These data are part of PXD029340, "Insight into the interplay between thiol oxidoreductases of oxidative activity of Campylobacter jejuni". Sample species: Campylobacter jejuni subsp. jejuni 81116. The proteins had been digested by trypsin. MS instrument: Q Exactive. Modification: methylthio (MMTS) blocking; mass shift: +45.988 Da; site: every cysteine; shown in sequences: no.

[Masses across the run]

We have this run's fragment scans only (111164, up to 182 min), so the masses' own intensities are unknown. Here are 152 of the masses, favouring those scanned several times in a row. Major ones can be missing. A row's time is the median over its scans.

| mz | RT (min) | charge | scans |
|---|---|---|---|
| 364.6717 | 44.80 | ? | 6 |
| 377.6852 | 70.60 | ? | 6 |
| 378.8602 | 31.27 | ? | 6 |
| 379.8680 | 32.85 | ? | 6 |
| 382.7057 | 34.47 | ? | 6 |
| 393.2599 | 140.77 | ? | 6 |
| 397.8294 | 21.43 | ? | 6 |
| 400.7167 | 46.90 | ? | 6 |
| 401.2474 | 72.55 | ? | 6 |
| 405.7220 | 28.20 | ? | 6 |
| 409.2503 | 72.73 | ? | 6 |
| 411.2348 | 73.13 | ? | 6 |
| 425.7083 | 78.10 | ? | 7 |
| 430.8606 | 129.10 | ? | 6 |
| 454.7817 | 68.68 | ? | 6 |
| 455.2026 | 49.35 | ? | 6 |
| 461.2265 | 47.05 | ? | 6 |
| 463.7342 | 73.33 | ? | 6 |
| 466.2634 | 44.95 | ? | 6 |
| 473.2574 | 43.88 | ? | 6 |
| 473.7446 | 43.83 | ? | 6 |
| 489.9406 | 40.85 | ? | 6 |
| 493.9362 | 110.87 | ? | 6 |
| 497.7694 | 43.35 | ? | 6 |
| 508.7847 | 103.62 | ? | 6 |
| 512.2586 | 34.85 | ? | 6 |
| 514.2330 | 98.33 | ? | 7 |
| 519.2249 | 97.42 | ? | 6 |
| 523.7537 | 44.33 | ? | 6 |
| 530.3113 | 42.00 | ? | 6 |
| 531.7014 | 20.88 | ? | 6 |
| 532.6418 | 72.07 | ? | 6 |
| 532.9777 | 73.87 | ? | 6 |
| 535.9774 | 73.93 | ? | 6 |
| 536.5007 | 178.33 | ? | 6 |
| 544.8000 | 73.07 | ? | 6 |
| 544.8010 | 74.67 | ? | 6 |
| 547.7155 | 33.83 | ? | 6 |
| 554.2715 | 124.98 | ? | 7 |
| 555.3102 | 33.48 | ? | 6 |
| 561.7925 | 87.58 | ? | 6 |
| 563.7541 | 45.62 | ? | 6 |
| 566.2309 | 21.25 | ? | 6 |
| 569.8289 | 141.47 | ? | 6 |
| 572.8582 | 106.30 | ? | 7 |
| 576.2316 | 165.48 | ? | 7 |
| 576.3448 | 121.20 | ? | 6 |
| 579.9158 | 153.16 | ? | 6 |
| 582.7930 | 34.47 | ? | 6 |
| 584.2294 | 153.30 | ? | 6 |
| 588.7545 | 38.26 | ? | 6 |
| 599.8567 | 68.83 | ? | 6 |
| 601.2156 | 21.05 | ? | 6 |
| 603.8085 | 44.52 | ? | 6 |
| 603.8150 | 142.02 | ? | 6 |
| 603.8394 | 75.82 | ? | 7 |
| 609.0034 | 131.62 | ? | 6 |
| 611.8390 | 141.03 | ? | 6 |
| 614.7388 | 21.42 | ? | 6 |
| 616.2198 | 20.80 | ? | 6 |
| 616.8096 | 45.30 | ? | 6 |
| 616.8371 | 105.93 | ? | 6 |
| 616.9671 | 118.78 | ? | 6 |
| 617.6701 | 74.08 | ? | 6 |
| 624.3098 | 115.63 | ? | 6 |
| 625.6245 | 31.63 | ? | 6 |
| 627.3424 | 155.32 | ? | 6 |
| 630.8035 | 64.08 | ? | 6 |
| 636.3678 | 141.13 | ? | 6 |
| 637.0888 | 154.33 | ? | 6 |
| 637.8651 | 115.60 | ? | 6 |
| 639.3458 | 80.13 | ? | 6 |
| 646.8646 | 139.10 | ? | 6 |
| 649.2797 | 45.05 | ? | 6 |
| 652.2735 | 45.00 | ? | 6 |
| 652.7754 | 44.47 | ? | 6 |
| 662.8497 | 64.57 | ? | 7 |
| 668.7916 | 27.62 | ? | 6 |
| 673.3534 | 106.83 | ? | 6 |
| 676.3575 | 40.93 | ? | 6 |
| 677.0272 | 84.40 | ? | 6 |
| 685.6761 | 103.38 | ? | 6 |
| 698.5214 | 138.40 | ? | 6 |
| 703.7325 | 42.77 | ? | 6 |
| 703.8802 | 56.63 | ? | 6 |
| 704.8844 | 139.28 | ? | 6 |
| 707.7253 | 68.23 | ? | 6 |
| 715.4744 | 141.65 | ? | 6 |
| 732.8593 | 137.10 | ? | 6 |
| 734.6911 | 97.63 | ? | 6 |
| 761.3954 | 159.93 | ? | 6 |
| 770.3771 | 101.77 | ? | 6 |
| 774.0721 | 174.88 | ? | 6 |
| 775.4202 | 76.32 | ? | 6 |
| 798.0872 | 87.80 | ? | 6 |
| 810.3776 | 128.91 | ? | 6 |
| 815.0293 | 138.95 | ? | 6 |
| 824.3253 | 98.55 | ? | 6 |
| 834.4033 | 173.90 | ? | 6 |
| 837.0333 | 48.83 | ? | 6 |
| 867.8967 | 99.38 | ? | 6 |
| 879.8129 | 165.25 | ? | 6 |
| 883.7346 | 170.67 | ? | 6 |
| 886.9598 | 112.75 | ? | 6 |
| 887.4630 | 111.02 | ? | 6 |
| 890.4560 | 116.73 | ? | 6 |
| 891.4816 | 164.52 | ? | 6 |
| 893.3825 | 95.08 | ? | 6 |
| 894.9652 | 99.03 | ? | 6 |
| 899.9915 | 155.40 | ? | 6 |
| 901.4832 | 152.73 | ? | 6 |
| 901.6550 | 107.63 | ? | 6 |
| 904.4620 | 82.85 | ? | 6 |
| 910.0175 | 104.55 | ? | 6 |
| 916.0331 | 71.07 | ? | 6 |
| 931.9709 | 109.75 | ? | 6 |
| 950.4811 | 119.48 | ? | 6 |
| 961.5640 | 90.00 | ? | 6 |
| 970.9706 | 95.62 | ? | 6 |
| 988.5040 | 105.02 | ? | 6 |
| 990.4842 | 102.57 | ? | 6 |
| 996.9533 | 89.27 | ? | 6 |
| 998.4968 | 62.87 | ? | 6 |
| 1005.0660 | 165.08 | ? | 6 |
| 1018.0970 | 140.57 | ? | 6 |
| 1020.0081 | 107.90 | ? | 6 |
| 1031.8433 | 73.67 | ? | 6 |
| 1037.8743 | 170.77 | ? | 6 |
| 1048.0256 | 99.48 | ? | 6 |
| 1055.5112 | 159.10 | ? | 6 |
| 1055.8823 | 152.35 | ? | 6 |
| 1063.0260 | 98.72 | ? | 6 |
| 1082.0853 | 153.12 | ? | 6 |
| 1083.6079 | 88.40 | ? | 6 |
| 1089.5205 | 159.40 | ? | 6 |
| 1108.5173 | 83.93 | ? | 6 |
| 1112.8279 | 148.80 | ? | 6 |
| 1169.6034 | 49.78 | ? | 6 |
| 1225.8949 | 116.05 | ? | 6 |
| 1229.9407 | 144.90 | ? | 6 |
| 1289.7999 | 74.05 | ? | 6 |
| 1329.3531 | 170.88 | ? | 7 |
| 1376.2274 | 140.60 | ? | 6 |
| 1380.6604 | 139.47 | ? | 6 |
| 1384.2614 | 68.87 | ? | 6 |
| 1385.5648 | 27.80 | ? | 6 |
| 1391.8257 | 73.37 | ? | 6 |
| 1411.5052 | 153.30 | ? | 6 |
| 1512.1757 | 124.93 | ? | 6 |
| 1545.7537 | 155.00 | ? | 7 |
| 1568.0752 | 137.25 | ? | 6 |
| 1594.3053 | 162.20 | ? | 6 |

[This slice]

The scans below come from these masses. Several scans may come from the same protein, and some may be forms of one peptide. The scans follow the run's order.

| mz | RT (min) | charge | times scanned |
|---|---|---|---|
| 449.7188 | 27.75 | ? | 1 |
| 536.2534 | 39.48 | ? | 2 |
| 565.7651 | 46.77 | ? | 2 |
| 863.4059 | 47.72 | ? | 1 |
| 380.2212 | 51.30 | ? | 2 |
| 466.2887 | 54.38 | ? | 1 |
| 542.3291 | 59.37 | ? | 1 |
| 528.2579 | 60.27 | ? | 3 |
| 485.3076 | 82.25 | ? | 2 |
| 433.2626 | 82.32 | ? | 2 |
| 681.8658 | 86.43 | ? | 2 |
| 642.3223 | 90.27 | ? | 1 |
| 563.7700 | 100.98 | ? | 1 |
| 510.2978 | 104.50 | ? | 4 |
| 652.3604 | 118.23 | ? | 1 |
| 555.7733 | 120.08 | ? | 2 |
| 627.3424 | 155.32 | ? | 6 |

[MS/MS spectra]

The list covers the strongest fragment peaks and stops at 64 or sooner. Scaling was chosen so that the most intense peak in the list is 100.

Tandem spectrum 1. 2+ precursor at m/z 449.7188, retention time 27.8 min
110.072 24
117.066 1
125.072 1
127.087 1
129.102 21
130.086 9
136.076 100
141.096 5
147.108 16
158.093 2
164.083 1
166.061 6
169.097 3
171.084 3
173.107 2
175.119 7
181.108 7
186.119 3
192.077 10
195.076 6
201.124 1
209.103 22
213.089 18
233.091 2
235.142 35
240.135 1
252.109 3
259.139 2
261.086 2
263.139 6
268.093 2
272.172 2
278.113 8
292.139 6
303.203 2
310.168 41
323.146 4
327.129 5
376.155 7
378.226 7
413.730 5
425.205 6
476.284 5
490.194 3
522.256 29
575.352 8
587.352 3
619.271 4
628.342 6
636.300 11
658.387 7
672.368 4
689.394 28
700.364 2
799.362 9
Fragment ions: 425.205 y3 +DYK, 522.256 y4 +P, 636.300 y5 +N, 799.362 y6 +Y, 263.139 b2 +VY, 129.102 y1-H2O, 130.086 y1-NH3, 619.271 y5-NH3, 235.142 a2, 327.129 internal-NPD, 490.194 internal-YNPD, 136.076 Imm-Y
Match: VYNPDYK [fair]
Protein: Polysaccharide export protein (E0Z27_05885, A0A5T0IGQ2), if the peptide is right

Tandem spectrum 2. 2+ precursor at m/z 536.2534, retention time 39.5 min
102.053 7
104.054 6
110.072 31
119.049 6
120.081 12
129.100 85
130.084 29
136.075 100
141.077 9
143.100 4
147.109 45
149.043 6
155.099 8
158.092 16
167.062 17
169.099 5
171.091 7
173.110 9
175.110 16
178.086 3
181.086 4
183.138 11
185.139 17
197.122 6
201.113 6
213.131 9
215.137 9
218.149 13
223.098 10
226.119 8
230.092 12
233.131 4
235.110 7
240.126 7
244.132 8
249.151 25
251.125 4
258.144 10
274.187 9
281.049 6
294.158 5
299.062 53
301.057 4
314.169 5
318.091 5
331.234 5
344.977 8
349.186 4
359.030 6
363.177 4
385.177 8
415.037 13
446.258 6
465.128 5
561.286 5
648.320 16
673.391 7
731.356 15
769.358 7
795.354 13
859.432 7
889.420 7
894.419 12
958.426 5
Fragment ions: 218.149 y2 +AK, 331.234 y3 +L, 446.258 y4 +D, 561.286 y5 +D, 648.320 y6 +S, 795.354 y7 +M[Oxidation], 958.426 y8 +Y, 130.084 y1-NH3, 731.356 y7-CH4SO, 894.419 y8-CH4SO, 318.091 internal-SDD, 465.128 internal-M[Oxidation]SDD, 104.054 Imm-M, 136.075 Imm-Y
Match: IYM[Oxidation]SDDLAK [firm]
Protein: Phosphate-binding protein (FR398_01240, A0A5Y6T4S6)

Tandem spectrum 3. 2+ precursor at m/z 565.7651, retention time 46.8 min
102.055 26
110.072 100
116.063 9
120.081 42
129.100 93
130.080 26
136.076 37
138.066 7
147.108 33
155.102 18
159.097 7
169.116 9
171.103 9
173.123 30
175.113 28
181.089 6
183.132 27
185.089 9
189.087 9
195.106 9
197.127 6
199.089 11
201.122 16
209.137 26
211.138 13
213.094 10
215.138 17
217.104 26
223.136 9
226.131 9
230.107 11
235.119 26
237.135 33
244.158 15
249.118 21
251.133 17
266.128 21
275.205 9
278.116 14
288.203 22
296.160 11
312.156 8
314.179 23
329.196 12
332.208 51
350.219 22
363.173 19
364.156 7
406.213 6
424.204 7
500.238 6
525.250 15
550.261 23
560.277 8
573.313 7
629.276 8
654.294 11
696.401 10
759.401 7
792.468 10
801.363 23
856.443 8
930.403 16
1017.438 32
Fragment ions: 275.205 y2 +KK, 424.204 y3 +C, 525.250 y4 +T, 654.294 y5 +E, 801.363 y6 +F, 930.403 y7 +E, 1017.438 y8 +S, 201.122 b2 +LS, 312.156 b3-H2O, 102.055 Imm-E, 120.081 Imm-F
Match: LSEFETCKK [good]
Protein: Phosphate-binding protein (FR398_01240, A0A5Y6T4S6)

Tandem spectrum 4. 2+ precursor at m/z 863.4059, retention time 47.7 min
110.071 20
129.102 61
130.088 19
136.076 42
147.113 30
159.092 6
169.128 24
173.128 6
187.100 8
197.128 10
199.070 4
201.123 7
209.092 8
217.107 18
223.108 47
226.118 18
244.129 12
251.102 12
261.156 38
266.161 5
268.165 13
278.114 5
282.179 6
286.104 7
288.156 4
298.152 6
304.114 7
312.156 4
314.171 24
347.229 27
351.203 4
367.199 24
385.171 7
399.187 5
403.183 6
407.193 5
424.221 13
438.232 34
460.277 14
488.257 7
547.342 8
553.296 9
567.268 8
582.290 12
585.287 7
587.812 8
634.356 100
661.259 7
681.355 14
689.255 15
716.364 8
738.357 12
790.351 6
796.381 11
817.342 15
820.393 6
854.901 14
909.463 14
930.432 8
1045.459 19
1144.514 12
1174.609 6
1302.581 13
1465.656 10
Fragment ions: 147.113 y1 +K, 261.156 y2 +N, 424.221 y3 +Y, 582.290 y5 +SA, 681.355 y6 +V, 796.381 y7 +D, 909.463 y8 +L, 1174.609 y10 +HK, 587.812 y10++, 738.357 y13++ +GED, 251.102 b2 +SY, 689.255 b6, 817.342 b7 +K, 930.432 b8 +L, 1045.459 b9 +D, 1144.514 b10 +V, 1302.581 b12 +SA, 1465.656 b13 +Y, 790.351 b14++ +N, 129.102 y1-H2O, 130.088 y1-NH3, 244.129 y2-NH3, 407.193 y3-NH3, 223.108 a2, 661.259 a6, 854.901 p-NH3++, 266.161 internal-HK, 278.114 internal-YN, 110.071 Imm-H, 136.076 Imm-Y
Match: SYGEDHKLDVSAYNK [firm]
Protein: Polysaccharide export protein (E0Z27_05885, A0A5T0IGQ2)

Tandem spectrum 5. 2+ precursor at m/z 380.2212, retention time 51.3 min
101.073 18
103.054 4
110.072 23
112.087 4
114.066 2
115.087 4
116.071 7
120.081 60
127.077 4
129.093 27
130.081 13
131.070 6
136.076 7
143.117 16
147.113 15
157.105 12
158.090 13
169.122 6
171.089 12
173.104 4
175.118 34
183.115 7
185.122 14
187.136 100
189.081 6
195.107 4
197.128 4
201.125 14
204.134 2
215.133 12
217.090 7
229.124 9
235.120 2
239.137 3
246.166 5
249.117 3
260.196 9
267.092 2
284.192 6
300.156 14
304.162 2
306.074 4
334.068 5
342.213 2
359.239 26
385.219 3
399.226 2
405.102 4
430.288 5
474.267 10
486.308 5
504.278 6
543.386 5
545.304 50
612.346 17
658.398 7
Fragment ions: 175.118 y1 +R, 359.239 y3 +LA, 474.267 y4 +D, 545.304 y5 +A, 658.398 y6 +L, 158.090 y1-NH3, 342.213 y3-NH3, 229.124 y4-NH3++, 197.128 b2-H2O, 300.156 internal-LAD, 112.087 Imm-R-NH3
Match: TLADLAR [firm]
Protein: Polysaccharide export protein (E0Z27_05885, A0A5T0IGQ2)

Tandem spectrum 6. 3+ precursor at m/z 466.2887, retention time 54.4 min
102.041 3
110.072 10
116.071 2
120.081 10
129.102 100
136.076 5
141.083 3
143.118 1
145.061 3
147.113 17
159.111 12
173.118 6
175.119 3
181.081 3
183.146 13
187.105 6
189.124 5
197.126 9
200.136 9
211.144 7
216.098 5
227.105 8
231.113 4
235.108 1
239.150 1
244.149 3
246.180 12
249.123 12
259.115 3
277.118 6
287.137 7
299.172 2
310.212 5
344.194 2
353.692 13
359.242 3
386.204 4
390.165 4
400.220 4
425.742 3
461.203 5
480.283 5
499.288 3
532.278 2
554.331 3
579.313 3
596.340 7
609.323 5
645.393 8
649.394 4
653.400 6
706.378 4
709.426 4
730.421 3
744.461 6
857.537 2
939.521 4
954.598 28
Fragment ions: 147.113 y1 +K, 246.180 y2 +V, 645.393 y6, 744.461 y7 +V, 857.537 y8 +I, 954.598 y9 +P, 649.394 y13++, 187.105 b2 +VS, 653.400 b7, 129.102 y1-H2O, 159.111 a2, 216.098 internal-SGA, 287.137 internal-TNA, 299.172 internal-NAI, 310.212 internal-PIV, 344.194 internal-SGAK, 386.204 internal-VTNA, 400.220 internal-TNAI, 596.340 internal-PIVTNA
Match: VSGAKPIVTNAIVK [firm]
Protein: Polysaccharide export protein (E0Z27_05885, A0A5T0IGQ2)

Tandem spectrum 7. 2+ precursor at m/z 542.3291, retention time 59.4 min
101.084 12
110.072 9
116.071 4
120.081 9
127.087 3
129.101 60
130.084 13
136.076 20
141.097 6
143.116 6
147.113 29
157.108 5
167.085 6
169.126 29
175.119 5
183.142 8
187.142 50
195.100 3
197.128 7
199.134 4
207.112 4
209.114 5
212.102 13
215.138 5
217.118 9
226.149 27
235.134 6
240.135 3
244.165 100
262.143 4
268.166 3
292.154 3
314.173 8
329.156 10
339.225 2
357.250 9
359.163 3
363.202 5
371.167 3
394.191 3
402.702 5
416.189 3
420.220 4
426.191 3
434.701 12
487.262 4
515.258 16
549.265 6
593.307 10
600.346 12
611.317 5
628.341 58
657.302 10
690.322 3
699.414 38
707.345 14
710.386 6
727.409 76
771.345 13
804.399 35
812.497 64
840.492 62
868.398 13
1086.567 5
Fragment ions: 147.113 y1 +K, 244.165 y2 +P, 357.250 y3 +L, 329.156 b3 +RGD, 416.189 b4 +S, 515.258 b5 +V, 628.341 b6 +L, 727.409 b7 +V, 840.492 b8 +L, 129.101 y1-H2O, 130.084 y1-NH3, 611.317 b6-NH3, 710.386 b7-NH3, 487.262 a5, 600.346 a6, 699.414 a7, 812.497 a8
Match: RGDSVLVLPK [firm]
Protein: Polysaccharide export protein (E0Z27_05885, A0A5T0IGQ2)

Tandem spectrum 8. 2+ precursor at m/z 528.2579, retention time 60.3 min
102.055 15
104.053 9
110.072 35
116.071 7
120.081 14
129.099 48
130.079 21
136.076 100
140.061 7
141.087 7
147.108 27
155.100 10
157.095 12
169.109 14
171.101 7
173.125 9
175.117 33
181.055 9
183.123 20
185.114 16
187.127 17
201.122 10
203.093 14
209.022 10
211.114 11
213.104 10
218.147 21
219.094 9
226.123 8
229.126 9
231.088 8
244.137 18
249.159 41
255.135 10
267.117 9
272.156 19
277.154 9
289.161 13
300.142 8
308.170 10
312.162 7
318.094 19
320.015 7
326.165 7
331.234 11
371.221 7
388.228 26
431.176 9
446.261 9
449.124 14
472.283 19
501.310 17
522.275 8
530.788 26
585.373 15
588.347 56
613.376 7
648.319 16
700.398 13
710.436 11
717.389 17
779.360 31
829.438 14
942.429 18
Against scan 2, the neutral mass is about 15.99 Da lighter. Recurring here: that scan's y2, y3, y4 and y6. Shifted by that mass: that scan's y7 to 779.360, y8 to 942.429.
Fragment ions: 218.147 y2 +AK, 331.234 y3 +L, 446.261 y4 +D, 648.319 y6 +SD, 779.360 y7 +M, 942.429 y8 +Y, 277.154 b2 +IY, 201.122 y2-NH3, 249.159 a2, 318.094 internal-SDD, 431.176 internal-SDDL, 104.053 Imm-M, 136.076 Imm-Y
Match: IYMSDDLAK [firm]
Protein: Phosphate-binding protein (FR398_01240, A0A5Y6T4S6)

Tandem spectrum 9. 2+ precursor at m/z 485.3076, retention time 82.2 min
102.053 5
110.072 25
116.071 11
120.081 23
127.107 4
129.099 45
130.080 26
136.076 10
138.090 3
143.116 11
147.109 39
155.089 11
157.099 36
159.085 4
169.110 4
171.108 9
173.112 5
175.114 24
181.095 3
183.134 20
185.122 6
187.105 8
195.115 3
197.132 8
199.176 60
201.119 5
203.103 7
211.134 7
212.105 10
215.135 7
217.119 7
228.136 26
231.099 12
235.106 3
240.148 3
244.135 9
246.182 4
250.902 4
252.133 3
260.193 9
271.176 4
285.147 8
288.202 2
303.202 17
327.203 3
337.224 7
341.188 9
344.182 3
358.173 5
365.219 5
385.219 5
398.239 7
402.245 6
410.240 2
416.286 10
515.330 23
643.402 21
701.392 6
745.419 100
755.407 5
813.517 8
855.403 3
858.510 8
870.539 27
Fragment ions: 246.182 y2 +VK, 303.202 y3 +G, 416.286 y4 +L, 813.517 y8, 870.539 y9 +G, 157.099 b2 +VG, 228.136 b3 +A, 327.203 b4 +V
Match: VGAVNLLGVK [firm]
Protein: Polysaccharide export protein (E0Z27_05885, A0A5T0IGQ2)

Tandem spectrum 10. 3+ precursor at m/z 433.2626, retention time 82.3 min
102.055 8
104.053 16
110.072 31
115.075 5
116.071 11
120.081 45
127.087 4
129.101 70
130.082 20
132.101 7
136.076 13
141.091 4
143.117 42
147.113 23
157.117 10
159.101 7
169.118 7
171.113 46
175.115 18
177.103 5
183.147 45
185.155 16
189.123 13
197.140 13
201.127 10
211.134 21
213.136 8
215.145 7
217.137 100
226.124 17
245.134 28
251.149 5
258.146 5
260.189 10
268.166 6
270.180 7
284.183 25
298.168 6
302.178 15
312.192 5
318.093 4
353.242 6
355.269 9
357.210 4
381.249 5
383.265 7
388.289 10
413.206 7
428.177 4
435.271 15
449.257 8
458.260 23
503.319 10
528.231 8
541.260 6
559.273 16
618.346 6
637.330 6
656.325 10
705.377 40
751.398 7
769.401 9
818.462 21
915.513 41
Fragment ions: 147.113 y1 +K, 388.289 y3 +KL, 503.319 y4 +D, 618.346 y5 +D, 705.377 y6 +S, 818.462 y7 +L, 915.513 y8 +P, 458.260 y8++, 171.113 b2 +IG, 383.265 b4 +LV, 129.101 y1-H2O, 449.257 y8-H2O++, 143.117 a2, 355.269 a4, 270.180 internal-GLV, 318.093 internal-SDD, 357.210 internal-DKL, 413.206 internal-PLSD, 528.231 internal-PLSDD, 656.325 internal-PLSDDK
Match: IGLVPLSDDKLK [firm]
Protein: Phosphate-binding protein (FR398_01240, A0A5Y6T4S6)

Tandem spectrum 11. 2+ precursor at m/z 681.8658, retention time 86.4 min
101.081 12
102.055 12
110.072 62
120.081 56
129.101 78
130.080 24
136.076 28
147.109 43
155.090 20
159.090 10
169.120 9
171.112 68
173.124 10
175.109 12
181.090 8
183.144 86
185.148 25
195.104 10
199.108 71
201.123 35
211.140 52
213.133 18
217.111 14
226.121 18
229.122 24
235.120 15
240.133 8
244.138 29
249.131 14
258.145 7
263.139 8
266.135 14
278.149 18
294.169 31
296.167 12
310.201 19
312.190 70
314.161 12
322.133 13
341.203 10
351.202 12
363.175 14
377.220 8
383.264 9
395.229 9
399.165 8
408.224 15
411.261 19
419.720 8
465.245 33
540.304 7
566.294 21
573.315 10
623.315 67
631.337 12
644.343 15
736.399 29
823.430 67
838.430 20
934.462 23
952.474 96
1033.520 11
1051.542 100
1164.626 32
Fragment ions: 351.202 y3 +GFK, 408.224 y4 +G, 465.245 y5 +G, 566.294 y6 +T, 623.315 y7 +G, 736.399 y8 +L, 823.430 y9 +S, 952.474 y10 +E, 1051.542 y11 +V, 1164.626 y12 +I, 631.337 y13++ +P, 199.108 b2 +TP, 312.190 b3 +I, 411.261 b4 +V, 540.304 b5 +E, 129.101 y1-H2O, 934.462 y10-H2O, 171.112 a2, 383.264 a4, 201.123 internal-SL, 240.133 internal-SLG-H2O, 258.145 internal-SLG, 102.055 Imm-E, 120.081 Imm-F
Match: TPIVESLGTGGGFK [firm]
Protein: Phosphate-binding protein (FR398_01240, A0A5Y6T4S6)

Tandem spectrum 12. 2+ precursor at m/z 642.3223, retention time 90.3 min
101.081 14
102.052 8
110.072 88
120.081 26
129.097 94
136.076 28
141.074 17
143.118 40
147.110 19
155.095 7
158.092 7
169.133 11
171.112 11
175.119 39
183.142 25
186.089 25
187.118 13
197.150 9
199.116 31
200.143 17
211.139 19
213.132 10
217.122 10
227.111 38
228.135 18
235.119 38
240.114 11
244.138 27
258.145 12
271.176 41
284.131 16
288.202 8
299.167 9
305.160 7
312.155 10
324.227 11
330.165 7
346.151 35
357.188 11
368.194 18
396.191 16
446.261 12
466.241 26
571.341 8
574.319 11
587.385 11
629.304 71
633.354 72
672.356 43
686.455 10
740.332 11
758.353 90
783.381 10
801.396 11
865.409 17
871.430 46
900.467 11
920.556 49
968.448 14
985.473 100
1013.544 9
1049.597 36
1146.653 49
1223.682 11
Fragment ions: 175.119 y1 +R, 466.241 y4 +GSF, 629.304 y5 +Y, 758.353 y6 +E, 871.430 y7 +L, 985.473 y8 +N, 186.089 b3 +AGG, 305.160 y2-NH3, 740.332 y6-H2O, 968.448 y8-NH3, 396.191 b5-NH3, 158.092 a3, 228.135 internal-GGI, 120.081 Imm-F, 136.076 Imm-Y
Match: AGGINLEYGSFR [firm]
Protein: Polysaccharide export protein (E0Z27_05885, A0A5T0IGQ2)
Likely co-fragmented peptide: KDTIIKPLLVEPEGLEK, charge 3, m/z 641.38; its peaks: 446.261 y4, 571.341 b5, 672.356 y6, 801.396 y7, 900.467 y8, 1223.682 y11

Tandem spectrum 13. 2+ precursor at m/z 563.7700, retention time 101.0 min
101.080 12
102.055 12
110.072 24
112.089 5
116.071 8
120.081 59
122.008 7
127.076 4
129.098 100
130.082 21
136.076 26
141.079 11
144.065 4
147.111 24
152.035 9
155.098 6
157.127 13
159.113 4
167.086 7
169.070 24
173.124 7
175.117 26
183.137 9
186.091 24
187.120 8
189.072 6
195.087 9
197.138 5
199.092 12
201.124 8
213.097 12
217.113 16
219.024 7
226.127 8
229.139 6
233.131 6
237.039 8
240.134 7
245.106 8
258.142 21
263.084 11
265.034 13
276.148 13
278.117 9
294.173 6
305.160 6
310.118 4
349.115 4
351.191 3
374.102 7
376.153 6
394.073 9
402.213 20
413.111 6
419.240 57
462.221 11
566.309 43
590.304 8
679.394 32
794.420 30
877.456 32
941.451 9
Fragment ions: 175.117 y1 +R, 419.240 y3 +PF, 566.309 y4 +F, 679.394 y5 +L, 794.420 y6 +D, 941.451 y7 +M[Oxidation], 305.160 y2-NH3, 402.213 y3-NH3, 877.456 y7-CH4SO, 462.221 y7-H2O++, 376.153 internal-M[Oxidation]DL, 120.081 Imm-F
Match: GQM[Oxidation]DLFPFR [firm]
Protein: Polysaccharide export protein (E0Z27_05885, A0A5T0IGQ2)

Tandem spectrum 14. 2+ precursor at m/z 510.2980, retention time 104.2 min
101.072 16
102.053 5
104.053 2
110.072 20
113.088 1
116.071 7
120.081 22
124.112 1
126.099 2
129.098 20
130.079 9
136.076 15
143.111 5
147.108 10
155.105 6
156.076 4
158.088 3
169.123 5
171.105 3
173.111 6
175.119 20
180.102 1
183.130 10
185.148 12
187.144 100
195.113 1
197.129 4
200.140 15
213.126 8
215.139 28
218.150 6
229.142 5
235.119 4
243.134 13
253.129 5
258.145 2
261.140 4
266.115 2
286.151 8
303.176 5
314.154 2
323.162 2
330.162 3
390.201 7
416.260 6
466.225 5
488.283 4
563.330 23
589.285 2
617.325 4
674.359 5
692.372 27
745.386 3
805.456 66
Fragment ions: 175.119 y1 +R, 303.176 y2 +Q, 416.260 y3 +I, 563.330 y4 +F, 692.372 y5 +E, 805.456 y6 +L, 215.139 b2 +TI, 286.151 y2-NH3, 674.359 y5-H2O, 197.129 b2-H2O, 187.144 a2, 243.134 internal-LE, 390.201 internal-LEF, 101.072 Imm-Q, 120.081 Imm-F
Match: TILEFIQR [firm]
Protein: Polysaccharide export protein (E0Z27_05885, A0A5T0IGQ2)

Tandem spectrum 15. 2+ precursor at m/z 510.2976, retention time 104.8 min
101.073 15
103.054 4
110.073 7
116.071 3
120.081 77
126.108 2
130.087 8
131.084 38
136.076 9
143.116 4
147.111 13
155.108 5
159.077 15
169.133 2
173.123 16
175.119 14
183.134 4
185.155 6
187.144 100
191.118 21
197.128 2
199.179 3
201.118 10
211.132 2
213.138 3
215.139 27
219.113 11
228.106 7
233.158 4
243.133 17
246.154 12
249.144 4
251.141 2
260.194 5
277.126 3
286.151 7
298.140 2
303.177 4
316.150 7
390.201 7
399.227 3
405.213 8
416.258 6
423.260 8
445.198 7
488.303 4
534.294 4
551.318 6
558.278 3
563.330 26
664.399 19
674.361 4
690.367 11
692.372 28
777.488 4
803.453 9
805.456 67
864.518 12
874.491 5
Same precursor as scan 14. Recurring here: that scan's b2, y1, y2, y3, y4, y5 and y6.
Fragment ions: 175.119 y1 +R, 303.177 y2 +Q, 416.258 y3 +I, 563.330 y4 +F, 692.372 y5 +E, 805.456 y6 +L, 215.139 b2 +TI, 286.151 y2-NH3, 674.361 y5-H2O, 197.128 b2-H2O, 187.144 a2, 243.133 internal-LE, 390.201 internal-LEF, 120.081 Imm-F
Match: TILEFIQR [firm]
Protein: Polysaccharide export protein (E0Z27_05885, A0A5T0IGQ2)

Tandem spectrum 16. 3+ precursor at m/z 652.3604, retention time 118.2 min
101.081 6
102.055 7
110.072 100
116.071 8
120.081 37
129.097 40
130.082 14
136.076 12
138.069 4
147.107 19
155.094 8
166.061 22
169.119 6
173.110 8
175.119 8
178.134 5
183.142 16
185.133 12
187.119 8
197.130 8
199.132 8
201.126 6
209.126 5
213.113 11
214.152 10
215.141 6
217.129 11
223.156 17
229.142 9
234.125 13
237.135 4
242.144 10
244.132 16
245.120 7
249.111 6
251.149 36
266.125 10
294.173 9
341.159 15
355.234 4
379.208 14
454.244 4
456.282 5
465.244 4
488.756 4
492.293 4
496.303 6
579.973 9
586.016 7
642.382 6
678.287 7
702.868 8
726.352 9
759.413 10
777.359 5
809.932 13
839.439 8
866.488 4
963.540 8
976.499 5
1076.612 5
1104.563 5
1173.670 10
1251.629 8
Fragment ions: 465.244 y4, 726.352 y6 +FN, 839.439 y7 +L, 976.499 y8 +H, 488.756 y8++, 1104.563 y10 +GA, 1251.629 y11 +F, 251.149 b2 +IH, 379.208 b3 +Q, 492.293 b4 +I, 223.156 a2, 266.125 internal-GAH, 355.234 internal-QIL, 110.072 Imm-H, 120.081 Imm-F
Match: IHQILVFGAHLFNGNFK [firm]
Protein: Polysaccharide export protein (E0Z27_05885, A0A5T0IGQ2)

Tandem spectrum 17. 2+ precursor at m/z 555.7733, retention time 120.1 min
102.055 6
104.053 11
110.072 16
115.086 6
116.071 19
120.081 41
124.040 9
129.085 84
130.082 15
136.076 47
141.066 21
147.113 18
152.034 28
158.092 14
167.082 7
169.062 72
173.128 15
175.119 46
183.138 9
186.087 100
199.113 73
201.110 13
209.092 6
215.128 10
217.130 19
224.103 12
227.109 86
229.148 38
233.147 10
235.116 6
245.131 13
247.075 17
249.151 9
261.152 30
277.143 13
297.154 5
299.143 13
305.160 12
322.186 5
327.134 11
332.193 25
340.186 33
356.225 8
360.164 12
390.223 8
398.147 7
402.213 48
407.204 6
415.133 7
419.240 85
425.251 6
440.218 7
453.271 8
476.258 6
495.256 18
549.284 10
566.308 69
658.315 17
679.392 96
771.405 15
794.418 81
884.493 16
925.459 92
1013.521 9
Relative to scan 13, this peptide measures about 15.99 Da lighter. Recurring here: that scan's y1, y3, y4, y5 and y6. Shifted by that mass: scan 13's y7 to 925.459.
Fragment ions: 175.119 y1 +R, 322.186 y2 +F, 419.240 y3 +P, 566.308 y4 +F, 679.392 y5 +L, 794.418 y6 +D, 925.459 y7 +M, 186.087 b2 +GQ, 305.160 y2-NH3, 402.213 y3-NH3, 549.284 y4-NH3, 169.062 b2-NH3, 158.092 a2, 245.131 internal-FP, 247.075 internal-MD, 104.053 Imm-M, 120.081 Imm-F
Match: GQMDLFPFR [firm]
Protein: Polysaccharide export protein (E0Z27_05885, A0A5T0IGQ2)

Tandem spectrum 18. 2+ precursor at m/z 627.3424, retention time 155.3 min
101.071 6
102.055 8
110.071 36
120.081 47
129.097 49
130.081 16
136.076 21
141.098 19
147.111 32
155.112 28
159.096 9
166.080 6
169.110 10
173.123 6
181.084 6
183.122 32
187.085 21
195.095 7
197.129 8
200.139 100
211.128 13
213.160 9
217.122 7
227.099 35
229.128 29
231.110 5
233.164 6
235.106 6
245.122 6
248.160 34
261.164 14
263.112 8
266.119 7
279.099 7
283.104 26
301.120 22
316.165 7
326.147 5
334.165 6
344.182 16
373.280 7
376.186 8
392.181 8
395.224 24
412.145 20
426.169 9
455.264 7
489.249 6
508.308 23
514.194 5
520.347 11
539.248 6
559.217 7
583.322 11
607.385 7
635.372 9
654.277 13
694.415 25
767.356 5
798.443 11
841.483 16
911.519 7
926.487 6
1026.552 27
Fragment ions: 147.111 y1 +K, 373.280 y3 +LL, 520.347 y4 +F, 635.372 y5 +D, 798.443 y6 +Y, 911.519 y7 +L, 1026.552 y8 +D, 200.139 a2, 376.186 internal-DFL, 392.181 internal-DLY, 539.248 internal-LYDF, 120.081 Imm-F, 136.076 Imm-Y
Match: NIDLYDFLLK [firm]
Protein: Polysaccharide export protein (E0Z27_05885, A0A5T0IGQ2)

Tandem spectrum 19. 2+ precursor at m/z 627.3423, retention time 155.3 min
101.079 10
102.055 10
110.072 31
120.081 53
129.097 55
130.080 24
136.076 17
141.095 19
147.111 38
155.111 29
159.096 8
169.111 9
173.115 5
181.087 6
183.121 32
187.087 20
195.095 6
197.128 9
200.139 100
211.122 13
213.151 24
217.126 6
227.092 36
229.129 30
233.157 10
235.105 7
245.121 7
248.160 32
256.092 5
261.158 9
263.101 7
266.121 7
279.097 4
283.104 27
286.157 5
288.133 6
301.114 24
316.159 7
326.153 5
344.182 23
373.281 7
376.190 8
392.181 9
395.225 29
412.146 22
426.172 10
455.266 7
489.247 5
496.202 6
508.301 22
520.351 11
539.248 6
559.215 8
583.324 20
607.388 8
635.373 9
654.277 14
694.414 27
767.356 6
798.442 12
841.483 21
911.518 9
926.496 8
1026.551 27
Same precursor as scan 18 and at about the same time. Shared peaks include that scan's y1, y3, y4, y5, y6, y7 and y8.
Fragment ions: 147.111 y1 +K, 373.281 y3 +LL, 520.351 y4 +F, 635.373 y5 +D, 798.442 y6 +Y, 911.518 y7 +L, 1026.551 y8 +D, 200.139 a2, 376.190 internal-DFL, 392.181 internal-DLY, 539.248 internal-LYDF, 120.081 Imm-F, 136.076 Imm-Y
Match: NIDLYDFLLK [firm]
Protein: Polysaccharide export protein (E0Z27_05885, A0A5T0IGQ2)

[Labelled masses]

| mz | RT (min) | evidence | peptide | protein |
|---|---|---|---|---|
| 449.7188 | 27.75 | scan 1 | VYNPDYK (uncertain) | Polysaccharide export protein (A0A5T0IGQ2), if the peptide is right |
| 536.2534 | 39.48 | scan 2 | IYM[Oxidation]SDDLAK | Phosphate-binding protein (A0A5Y6T4S6) |
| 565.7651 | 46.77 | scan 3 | LSEFETCKK | Phosphate-binding protein (A0A5Y6T4S6) |
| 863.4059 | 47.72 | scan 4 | SYGEDHKLDVSAYNK | Polysaccharide export protein (A0A5T0IGQ2) |
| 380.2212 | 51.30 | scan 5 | TLADLAR | Polysaccharide export protein (A0A5T0IGQ2) |
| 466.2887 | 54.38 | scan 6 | VSGAKPIVTNAIVK | Polysaccharide export protein (A0A5T0IGQ2) |
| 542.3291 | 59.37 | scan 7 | RGDSVLVLPK | Polysaccharide export protein (A0A5T0IGQ2) |
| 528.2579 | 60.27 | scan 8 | IYMSDDLAK | Phosphate-binding protein (A0A5Y6T4S6) |
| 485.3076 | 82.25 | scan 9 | VGAVNLLGVK | Polysaccharide export protein (A0A5T0IGQ2) |
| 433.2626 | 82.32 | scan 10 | IGLVPLSDDKLK | Phosphate-binding protein (A0A5Y6T4S6) |
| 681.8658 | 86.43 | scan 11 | TPIVESLGTGGGFK | Phosphate-binding protein (A0A5Y6T4S6) |
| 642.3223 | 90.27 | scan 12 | AGGINLEYGSFR | Polysaccharide export protein (A0A5T0IGQ2) |
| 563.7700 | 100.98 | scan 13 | GQM[Oxidation]DLFPFR | Polysaccharide export protein (A0A5T0IGQ2) |
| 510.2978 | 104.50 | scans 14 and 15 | TILEFIQR | Polysaccharide export protein (A0A5T0IGQ2) |
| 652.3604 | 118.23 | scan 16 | IHQILVFGAHLFNGNFK | Polysaccharide export protein (A0A5T0IGQ2) |
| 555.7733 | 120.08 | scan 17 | GQMDLFPFR | Polysaccharide export protein (A0A5T0IGQ2) |
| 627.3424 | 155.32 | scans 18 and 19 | NIDLYDFLLK | Polysaccharide export protein (A0A5T0IGQ2) |

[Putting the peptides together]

- Scans 2, 3, 8, 10 and 11: 4 peptides of Phosphate-binding protein (FR398_01240, A0A5Y6T4S6). These scans cover residues 50-63, 81-89, 281-289 and 297-308 of its 331 residues.
- Scans 4, 5, 6, 7, 9, 12, 13, 14, 15, 16, 17, 18 and 19: 10 peptides of Polysaccharide export protein (E0Z27_05885, A0A5T0IGQ2). These scans cover residues 56-72, 118-127, 188-199, 212-230, 264-299, 410-417 and 514-523 of its 552 residues. Scan 1 may belong here too.